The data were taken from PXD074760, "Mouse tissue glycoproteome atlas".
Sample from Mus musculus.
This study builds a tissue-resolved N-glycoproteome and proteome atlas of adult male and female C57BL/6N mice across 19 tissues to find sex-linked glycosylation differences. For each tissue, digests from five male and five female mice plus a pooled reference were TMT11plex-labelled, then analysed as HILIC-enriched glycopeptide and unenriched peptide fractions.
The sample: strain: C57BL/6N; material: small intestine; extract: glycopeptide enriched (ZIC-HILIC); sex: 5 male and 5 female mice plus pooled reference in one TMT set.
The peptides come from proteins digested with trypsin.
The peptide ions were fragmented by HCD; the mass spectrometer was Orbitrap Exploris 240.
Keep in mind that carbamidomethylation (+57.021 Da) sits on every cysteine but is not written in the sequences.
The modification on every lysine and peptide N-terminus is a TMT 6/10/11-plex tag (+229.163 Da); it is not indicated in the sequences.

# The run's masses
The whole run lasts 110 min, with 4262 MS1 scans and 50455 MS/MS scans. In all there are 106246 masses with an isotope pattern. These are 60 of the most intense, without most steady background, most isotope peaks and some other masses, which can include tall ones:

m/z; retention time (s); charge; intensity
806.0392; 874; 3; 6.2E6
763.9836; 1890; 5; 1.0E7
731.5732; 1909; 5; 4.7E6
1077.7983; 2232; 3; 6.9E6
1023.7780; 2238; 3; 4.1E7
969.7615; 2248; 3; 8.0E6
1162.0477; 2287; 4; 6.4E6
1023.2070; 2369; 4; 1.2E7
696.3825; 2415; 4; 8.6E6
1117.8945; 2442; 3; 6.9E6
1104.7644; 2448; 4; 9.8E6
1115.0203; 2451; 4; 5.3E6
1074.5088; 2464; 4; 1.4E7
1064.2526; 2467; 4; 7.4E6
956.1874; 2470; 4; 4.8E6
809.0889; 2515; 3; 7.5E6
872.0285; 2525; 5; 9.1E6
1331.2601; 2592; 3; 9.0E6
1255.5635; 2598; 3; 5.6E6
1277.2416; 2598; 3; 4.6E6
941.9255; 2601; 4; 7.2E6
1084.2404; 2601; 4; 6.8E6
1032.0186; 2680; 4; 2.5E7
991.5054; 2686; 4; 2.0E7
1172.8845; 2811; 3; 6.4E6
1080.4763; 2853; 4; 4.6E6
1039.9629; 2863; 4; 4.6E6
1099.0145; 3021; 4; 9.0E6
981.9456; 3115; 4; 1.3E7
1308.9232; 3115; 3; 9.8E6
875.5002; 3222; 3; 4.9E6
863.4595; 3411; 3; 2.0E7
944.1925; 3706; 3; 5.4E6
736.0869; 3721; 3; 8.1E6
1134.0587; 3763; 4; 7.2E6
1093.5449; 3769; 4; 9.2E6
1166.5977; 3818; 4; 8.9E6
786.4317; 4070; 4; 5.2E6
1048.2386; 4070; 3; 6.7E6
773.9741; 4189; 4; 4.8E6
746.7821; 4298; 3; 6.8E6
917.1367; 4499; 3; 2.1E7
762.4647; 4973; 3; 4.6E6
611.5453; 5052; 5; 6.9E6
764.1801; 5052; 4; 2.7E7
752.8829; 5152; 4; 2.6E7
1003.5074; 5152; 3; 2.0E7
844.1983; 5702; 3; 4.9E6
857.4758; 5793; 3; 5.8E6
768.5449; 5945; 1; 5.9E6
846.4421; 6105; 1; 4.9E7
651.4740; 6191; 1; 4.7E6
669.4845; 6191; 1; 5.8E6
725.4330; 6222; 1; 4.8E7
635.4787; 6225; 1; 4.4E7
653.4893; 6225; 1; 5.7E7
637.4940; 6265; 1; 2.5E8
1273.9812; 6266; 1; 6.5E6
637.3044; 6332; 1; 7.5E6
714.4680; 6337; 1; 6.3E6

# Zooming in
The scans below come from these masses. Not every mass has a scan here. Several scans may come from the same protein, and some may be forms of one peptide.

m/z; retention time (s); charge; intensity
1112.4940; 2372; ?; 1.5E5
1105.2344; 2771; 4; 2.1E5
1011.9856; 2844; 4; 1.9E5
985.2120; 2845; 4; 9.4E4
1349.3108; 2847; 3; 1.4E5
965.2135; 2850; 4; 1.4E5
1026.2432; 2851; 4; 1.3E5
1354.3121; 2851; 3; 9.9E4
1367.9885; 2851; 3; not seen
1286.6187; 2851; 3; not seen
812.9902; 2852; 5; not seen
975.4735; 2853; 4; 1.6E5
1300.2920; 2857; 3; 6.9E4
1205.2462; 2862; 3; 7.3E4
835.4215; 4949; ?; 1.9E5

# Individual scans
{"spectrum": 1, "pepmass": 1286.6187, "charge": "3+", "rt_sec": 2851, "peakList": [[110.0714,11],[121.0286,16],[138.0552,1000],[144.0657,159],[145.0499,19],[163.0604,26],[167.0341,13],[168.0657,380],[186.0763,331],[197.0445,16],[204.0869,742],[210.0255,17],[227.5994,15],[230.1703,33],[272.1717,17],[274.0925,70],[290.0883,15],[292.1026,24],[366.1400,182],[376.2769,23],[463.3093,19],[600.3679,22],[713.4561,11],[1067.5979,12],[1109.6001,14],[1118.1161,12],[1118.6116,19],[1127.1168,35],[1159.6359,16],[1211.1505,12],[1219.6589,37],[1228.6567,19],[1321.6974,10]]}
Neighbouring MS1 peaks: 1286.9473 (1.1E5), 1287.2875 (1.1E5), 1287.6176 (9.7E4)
Peak assignments:
376.2769 y1+ +K
463.3093 y2+ +S
600.3679 y3+ +H
713.4561 y4+ +I
138.0552 oxonium HexNAc fragment
144.0657 oxonium HexNAc fragment
168.0657 oxonium HexNAc-2H2O
186.0763 oxonium HexNAc-H2O
204.0869 oxonium HexNAc
366.1400 oxonium HexHexNAc
1118.1161 Y0++
1219.6589 Y1++
110.0714 Imm-H
230.1703 tag ion
1118.6116 Y0++ iso1
Peptide: FTCNQTTDVIIIHSK plus an N-glycan near 1623 Da; its composition is open
Confidence in the match: strong
Runners-up: none
Protein: Aminopeptidase N (Anpep, P97449)

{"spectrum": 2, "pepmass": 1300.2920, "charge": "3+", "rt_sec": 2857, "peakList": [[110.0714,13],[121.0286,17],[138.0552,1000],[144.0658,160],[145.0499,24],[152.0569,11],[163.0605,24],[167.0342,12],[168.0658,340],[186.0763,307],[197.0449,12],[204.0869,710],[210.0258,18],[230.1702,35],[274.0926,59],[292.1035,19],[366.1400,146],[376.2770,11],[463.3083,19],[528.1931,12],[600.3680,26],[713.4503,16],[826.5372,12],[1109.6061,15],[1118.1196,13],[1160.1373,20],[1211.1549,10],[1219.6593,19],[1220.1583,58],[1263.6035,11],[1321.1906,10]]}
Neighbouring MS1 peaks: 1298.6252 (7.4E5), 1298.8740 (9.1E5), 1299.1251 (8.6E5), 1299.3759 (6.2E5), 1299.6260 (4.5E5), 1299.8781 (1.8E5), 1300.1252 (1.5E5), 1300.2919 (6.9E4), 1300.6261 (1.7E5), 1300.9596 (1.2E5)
Peak assignments:
376.2770 y1+ +K
463.3083 y2+ +S
600.3680 y3+ +H
713.4503 y4+ +I
826.5372 y5+ +I
138.0552 oxonium HexNAc fragment
144.0658 oxonium HexNAc fragment
168.0658 oxonium HexNAc-2H2O
186.0763 oxonium HexNAc-H2O
204.0869 oxonium HexNAc
366.1400 oxonium HexHexNAc
528.1931 oxonium Hex2HexNAc
1118.1196 Y0++
1219.6593 Y1++
1321.1906 Y2++
110.0714 Imm-H
230.1702 tag ion
Peptide: FTCNQTTDVIIIHSK plus an N-glycan near 1664 Da; its composition is open
Confidence in the match: strong
Runners-up: none
Protein: Aminopeptidase N (Anpep, P97449)

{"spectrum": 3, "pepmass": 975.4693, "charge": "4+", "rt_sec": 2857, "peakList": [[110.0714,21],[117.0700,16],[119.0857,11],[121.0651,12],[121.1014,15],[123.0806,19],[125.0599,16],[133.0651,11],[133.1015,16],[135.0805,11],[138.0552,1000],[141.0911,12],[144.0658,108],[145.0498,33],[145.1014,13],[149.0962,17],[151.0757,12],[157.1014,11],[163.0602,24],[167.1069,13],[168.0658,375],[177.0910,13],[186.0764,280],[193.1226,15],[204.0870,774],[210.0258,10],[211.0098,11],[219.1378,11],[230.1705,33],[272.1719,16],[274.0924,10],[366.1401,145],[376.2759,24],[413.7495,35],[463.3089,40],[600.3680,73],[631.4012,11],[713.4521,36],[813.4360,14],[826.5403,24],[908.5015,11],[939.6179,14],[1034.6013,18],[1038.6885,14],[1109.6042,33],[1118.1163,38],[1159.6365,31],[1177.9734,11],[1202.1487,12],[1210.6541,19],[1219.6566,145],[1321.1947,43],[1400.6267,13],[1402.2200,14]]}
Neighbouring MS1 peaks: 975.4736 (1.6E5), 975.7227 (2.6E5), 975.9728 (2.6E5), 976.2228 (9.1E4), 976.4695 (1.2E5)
Peak assignments:
376.2759 y1+ +K
463.3089 y2+ +S
600.3680 y3+ +H
713.4521 y4+ +I
826.5403 y5+ +I
939.6179 y6+ +I
1038.6885 y7+ +V
138.0552 oxonium HexNAc fragment
144.0658 oxonium HexNAc fragment
168.0658 oxonium HexNAc-2H2O
186.0764 oxonium HexNAc-H2O
204.0870 oxonium HexNAc
366.1401 oxonium HexHexNAc
813.4360 Y1+++
1118.1163 Y0++
1219.6566 Y1++
1321.1947 Y2++
1402.2200 Y3++
110.0714 Imm-H
230.1705 tag ion
Peptide: FTCN(HexNAc5Hex4)QTTDVIIIHSK
Confidence in the match: strong
Runners-up: none
Protein: Aminopeptidase N (Anpep, P97449)

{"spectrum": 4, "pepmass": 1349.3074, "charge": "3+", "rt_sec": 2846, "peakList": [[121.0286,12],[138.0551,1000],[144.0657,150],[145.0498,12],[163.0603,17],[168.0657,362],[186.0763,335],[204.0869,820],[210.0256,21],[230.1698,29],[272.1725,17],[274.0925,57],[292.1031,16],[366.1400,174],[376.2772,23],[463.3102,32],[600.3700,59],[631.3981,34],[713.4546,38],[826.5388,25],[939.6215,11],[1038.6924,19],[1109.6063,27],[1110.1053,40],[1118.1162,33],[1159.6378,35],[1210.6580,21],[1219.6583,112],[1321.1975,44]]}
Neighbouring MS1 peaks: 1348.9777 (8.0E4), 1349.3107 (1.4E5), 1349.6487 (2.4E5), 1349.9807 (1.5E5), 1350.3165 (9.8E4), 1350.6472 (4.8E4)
Peak assignments:
376.2772 y1+ +K
463.3102 y2+ +S
600.3700 y3+ +H
713.4546 y4+ +I
826.5388 y5+ +I
939.6215 y6+ +I
1038.6924 y7+ +V
138.0551 oxonium HexNAc fragment
144.0657 oxonium HexNAc fragment
168.0657 oxonium HexNAc-2H2O
186.0763 oxonium HexNAc-H2O
204.0869 oxonium HexNAc
366.1400 oxonium HexHexNAc
1118.1162 Y0++
1219.6583 Y1++
1321.1975 Y2++
230.1698 tag ion
Peptide: FTCNQTTDVIIIHSK carrying about 1810 Da of N-glycan of unsettled composition, taking the precursor as the M+1 isotope peak
Confidence in the match: strong
Runners-up: none
Protein: Aminopeptidase N (Anpep, P97449)

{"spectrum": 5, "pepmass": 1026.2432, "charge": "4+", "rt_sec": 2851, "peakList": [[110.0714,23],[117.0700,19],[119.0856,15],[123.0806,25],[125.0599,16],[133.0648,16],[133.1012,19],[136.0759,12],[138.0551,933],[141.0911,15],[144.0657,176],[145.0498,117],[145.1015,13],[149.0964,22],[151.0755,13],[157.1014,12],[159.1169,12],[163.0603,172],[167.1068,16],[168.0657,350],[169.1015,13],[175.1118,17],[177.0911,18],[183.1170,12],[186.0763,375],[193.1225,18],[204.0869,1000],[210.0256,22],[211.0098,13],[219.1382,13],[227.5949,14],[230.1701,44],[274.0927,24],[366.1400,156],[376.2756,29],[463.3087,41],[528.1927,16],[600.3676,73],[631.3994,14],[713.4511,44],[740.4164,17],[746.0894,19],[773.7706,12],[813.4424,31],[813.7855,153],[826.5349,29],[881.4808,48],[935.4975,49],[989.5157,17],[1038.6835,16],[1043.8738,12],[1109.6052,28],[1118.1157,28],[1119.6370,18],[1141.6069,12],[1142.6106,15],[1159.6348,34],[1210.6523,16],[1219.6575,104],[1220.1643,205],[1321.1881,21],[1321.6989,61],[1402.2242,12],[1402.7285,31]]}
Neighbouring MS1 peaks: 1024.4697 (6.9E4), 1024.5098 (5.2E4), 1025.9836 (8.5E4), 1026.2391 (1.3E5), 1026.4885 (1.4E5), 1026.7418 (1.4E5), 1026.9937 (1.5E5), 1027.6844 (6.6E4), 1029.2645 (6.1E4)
Peak assignments:
376.2756 y1+ +K
463.3087 y2+ +S
600.3676 y3+ +H
713.4511 y4+ +I
826.5349 y5+ +I
1038.6835 y7+ +VI
138.0551 oxonium HexNAc fragment
144.0657 oxonium HexNAc fragment
168.0657 oxonium HexNAc-2H2O
186.0763 oxonium HexNAc-H2O
204.0869 oxonium HexNAc
366.1400 oxonium HexHexNAc
528.1927 oxonium Hex2HexNAc
813.4424 Y1+++
1118.1157 Y0++
1219.6575 Y1++
1321.1881 Y2++
1402.2242 Y3++
110.0714 Imm-H
230.1701 tag ion
1220.1643 Y1++ iso1
1321.6989 Y2++ iso1
1402.7285 Y3++ iso1
Peptide: FTCNQTTDVIIIHSK with an N-glycan of about 1867 Da, composition not settled
Confidence in the match: strong
Runners-up: none
Protein: Aminopeptidase N (Anpep, P97449)

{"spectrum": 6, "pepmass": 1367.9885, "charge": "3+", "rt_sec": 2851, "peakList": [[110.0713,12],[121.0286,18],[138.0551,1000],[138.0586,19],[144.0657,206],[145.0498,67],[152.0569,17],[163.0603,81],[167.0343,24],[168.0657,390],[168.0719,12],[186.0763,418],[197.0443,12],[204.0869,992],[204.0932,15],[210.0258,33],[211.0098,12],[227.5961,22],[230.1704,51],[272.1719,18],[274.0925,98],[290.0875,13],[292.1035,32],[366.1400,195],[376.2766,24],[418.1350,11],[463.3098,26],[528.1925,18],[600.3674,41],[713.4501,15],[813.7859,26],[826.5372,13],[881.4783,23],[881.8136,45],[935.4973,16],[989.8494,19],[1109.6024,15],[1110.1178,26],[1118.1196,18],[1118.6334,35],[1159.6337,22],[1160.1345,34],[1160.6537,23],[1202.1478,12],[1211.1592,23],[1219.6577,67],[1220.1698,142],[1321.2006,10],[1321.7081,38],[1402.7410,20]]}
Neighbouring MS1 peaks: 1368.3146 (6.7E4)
Peak assignments:
376.2766 y1+ +K
463.3098 y2+ +S
600.3674 y3+ +H
713.4501 y4+ +I
826.5372 y5+ +I
138.0551 oxonium HexNAc fragment
144.0657 oxonium HexNAc fragment
168.0657 oxonium HexNAc-2H2O
186.0763 oxonium HexNAc-H2O
204.0869 oxonium HexNAc
366.1400 oxonium HexHexNAc
528.1925 oxonium Hex2HexNAc
1118.1196 Y0++
1219.6577 Y1++
1321.2006 Y2++
110.0713 Imm-H
230.1704 tag ion
1220.1698 Y1++ iso1
Peptide: FTCNQTTDVIIIHSK carrying about 1867 Da of N-glycan of unsettled composition
Confidence in the match: strong
Runners-up: none
Protein: Aminopeptidase N (Anpep, P97449)

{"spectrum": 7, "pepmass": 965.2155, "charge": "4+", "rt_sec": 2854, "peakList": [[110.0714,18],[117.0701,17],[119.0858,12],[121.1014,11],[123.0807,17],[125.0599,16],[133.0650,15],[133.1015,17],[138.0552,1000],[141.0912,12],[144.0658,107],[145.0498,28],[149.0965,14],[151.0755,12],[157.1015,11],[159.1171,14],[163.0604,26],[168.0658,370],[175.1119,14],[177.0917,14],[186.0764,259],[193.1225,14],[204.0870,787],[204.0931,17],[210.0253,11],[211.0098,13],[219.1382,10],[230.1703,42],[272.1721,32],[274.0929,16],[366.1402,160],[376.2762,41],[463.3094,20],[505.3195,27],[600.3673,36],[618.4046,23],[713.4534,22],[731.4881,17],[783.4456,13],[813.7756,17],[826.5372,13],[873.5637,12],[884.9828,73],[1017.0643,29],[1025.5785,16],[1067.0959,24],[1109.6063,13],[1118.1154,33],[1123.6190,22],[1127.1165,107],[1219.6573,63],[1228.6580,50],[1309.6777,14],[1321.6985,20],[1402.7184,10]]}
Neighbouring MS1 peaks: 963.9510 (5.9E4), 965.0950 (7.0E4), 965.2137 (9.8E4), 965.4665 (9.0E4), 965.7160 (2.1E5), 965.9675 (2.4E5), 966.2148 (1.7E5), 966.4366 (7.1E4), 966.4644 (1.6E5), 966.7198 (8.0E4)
Peak assignments:
376.2762 y1+ +K
463.3094 y2+ +S
600.3673 y3+ +H
713.4534 y4+ +I
826.5372 y5+ +I
138.0552 oxonium HexNAc fragment
144.0658 oxonium HexNAc fragment
168.0658 oxonium HexNAc-2H2O
186.0764 oxonium HexNAc-H2O
204.0870 oxonium HexNAc
366.1402 oxonium HexHexNAc
1118.1154 Y0++
1219.6573 Y1++
110.0714 Imm-H
230.1703 tag ion
Peptide: FTCNQTTDVIIIHSK carrying about 1623 Da of N-glycan of unsettled composition
Confidence in the match: strong
Runners-up: none
Protein: Aminopeptidase N (Anpep, P97449)

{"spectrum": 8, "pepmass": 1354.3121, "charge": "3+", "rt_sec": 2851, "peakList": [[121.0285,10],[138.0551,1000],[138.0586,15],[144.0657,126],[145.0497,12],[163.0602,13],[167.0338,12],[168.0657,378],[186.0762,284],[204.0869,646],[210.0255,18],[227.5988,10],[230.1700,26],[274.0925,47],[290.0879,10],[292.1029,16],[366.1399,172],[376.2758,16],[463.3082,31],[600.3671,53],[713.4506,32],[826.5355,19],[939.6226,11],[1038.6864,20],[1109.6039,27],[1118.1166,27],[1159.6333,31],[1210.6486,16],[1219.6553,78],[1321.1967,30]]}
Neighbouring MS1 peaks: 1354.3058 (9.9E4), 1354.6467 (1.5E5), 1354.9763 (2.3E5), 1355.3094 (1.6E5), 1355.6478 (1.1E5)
Peak assignments:
376.2758 y1+ +K
463.3082 y2+ +S
600.3671 y3+ +H
713.4506 y4+ +I
826.5355 y5+ +I
939.6226 y6+ +I
1038.6864 y7+ +V
138.0551 oxonium HexNAc fragment
144.0657 oxonium HexNAc fragment
168.0657 oxonium HexNAc-2H2O
186.0762 oxonium HexNAc-H2O
204.0869 oxonium HexNAc
366.1399 oxonium HexHexNAc
1118.1166 Y0++
1219.6553 Y1++
1321.1967 Y2++
230.1700 tag ion
Peptide: FTCNQTTDVIIIHSK carrying about 1826 Da of N-glycan of unsettled composition
Confidence in the match: strong
Runners-up: none
Protein: Aminopeptidase N (Anpep, P97449)

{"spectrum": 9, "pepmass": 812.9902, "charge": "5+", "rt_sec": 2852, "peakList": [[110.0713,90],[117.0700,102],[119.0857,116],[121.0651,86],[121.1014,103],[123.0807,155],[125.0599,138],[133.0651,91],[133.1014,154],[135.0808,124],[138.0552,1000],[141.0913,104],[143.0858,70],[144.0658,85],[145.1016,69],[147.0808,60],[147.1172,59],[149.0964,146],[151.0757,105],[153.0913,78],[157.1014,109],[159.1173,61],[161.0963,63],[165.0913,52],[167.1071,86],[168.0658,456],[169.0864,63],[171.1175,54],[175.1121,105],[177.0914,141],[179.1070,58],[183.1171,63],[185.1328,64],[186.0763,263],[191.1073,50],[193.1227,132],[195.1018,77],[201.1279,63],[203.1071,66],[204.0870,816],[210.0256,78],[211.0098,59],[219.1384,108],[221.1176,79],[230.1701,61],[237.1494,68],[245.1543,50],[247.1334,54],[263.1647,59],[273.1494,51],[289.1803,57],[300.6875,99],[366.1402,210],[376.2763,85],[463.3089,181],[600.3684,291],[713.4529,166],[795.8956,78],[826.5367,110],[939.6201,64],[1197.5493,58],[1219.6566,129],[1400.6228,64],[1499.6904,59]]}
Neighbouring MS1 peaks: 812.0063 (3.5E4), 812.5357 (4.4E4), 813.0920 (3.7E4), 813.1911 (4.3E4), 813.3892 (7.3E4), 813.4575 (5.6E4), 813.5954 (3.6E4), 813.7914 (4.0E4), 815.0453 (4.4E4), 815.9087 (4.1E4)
Peak assignments: -
Peptide: not identified

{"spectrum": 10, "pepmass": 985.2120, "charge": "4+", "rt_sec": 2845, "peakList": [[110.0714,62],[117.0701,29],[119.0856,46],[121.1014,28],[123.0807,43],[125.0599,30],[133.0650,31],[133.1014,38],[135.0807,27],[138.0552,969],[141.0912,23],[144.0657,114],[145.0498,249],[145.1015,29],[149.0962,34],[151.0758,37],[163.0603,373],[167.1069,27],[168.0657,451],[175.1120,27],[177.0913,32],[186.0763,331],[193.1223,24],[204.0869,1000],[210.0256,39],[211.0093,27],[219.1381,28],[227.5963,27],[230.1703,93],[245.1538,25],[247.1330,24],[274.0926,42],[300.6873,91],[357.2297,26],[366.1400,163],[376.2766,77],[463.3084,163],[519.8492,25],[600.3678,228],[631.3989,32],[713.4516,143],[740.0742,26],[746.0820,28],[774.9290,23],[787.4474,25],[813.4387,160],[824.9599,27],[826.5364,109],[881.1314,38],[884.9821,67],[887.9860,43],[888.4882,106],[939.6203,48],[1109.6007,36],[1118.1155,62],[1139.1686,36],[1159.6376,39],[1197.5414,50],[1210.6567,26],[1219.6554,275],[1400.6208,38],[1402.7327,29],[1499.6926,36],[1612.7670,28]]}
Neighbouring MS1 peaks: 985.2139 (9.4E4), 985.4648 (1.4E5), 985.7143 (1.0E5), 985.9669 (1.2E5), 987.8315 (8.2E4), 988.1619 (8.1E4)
Peak assignments:
376.2766 y1+ +K
463.3084 y2+ +S
600.3678 y3+ +H
300.6873 y3++
713.4516 y4+ +I
357.2297 y4++
826.5364 y5+ +I
939.6203 y6+ +I
519.8492 y7++ +V
1197.5414 b8+
138.0552 oxonium HexNAc fragment
144.0657 oxonium HexNAc fragment
168.0657 oxonium HexNAc-2H2O
186.0763 oxonium HexNAc-H2O
204.0869 oxonium HexNAc
366.1400 oxonium HexHexNAc
813.4387 Y1+++
881.1314 Y2+++
1118.1155 Y0++
1219.6554 Y1++
110.0714 Imm-H
230.1703 tag ion
Peptide: FTCN(HexNAc2Hex8)QTTDVIIIHSK
Confidence in the match: strong
Runners-up: none
Protein: Aminopeptidase N (Anpep, P97449)

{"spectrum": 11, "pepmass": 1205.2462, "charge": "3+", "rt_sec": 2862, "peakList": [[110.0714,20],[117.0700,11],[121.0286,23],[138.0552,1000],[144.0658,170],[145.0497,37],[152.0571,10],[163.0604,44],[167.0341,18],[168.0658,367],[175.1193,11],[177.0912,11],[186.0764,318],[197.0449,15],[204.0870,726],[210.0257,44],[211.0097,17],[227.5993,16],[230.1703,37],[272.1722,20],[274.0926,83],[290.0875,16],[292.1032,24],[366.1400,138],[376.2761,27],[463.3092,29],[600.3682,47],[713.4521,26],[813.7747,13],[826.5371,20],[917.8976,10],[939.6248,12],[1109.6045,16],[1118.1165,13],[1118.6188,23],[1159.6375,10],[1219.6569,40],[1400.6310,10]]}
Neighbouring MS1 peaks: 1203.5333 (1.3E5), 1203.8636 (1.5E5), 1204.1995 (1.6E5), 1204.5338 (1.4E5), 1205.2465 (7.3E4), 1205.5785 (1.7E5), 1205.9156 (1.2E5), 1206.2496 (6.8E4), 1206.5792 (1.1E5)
Peak assignments:
376.2761 y1+ +K
463.3092 y2+ +S
600.3682 y3+ +H
713.4521 y4+ +I
826.5371 y5+ +I
939.6248 y6+ +I
138.0552 oxonium HexNAc fragment
144.0658 oxonium HexNAc fragment
168.0658 oxonium HexNAc-2H2O
186.0764 oxonium HexNAc-H2O
204.0870 oxonium HexNAc
366.1400 oxonium HexHexNAc
1118.1165 Y0++
1219.6569 Y1++
110.0714 Imm-H
230.1703 tag ion
1118.6188 Y0++ iso1
Peptide: FTCNQTTDVIIIHSK plus an N-glycan near 1379 Da; its composition is open
Confidence in the match: strong
Runners-up: none
Protein: Aminopeptidase N (Anpep, P97449)

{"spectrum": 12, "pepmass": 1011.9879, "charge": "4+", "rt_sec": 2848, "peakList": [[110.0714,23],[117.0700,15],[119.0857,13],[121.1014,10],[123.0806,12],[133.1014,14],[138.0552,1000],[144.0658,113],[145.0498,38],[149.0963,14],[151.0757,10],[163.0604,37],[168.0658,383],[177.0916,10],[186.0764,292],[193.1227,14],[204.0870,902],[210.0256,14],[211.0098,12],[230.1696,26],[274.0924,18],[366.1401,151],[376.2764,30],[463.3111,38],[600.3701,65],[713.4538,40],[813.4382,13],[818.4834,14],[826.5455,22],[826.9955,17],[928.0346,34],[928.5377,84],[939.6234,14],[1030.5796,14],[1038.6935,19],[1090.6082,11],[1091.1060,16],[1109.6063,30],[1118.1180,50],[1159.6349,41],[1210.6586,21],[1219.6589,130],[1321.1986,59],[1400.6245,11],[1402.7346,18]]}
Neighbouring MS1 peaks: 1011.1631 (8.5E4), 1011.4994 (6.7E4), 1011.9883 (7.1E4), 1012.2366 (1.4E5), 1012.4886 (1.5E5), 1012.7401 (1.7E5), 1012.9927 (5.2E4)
Peak assignments:
376.2764 y1+ +K
463.3111 y2+ +S
600.3701 y3+ +H
713.4538 y4+ +I
826.5455 y5+ +I
939.6234 y6+ +I
1038.6935 y7+ +V
138.0552 oxonium HexNAc fragment
144.0658 oxonium HexNAc fragment
168.0658 oxonium HexNAc-2H2O
186.0764 oxonium HexNAc-H2O
204.0870 oxonium HexNAc
366.1401 oxonium HexHexNAc
813.4382 Y1+++
1118.1180 Y0++
1219.6589 Y1++
1321.1986 Y2++
110.0714 Imm-H
230.1696 tag ion
Peptide: FTCNQTTDVIIIHSK carrying about 1810 Da of N-glycan of unsettled composition
Confidence in the match: strong
Runners-up: none
Protein: Aminopeptidase N (Anpep, P97449)

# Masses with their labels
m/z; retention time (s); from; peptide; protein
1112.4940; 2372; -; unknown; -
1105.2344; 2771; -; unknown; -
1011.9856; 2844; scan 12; FTCNQTTDVIIIHSK with an N-glycan of about 1810 Da, composition not settled; Anpep
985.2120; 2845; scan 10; FTCN(HexNAc2Hex8)QTTDVIIIHSK; Anpep
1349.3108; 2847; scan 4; FTCNQTTDVIIIHSK with an N-glycan of about 1810 Da, composition not settled, taking the precursor as the M+1 isotope peak; Anpep
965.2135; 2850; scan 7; FTCNQTTDVIIIHSK with an N-glycan of about 1623 Da, composition not settled; Anpep
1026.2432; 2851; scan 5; FTCNQTTDVIIIHSK plus an N-glycan near 1867 Da; its composition is open; Anpep
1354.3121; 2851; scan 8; FTCNQTTDVIIIHSK plus an N-glycan near 1826 Da; its composition is open; Anpep
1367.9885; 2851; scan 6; FTCNQTTDVIIIHSK plus an N-glycan near 1867 Da; its composition is open; Anpep
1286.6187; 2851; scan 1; FTCNQTTDVIIIHSK carrying about 1623 Da of N-glycan of unsettled composition; Anpep
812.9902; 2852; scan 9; unknown; -
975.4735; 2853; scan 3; FTCN(HexNAc5Hex4)QTTDVIIIHSK; Anpep
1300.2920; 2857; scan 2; FTCNQTTDVIIIHSK, glycosylated (about 1664 Da of glycan, composition uncertain); Anpep
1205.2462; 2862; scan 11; FTCNQTTDVIIIHSK carrying about 1379 Da of N-glycan of unsettled composition; Anpep
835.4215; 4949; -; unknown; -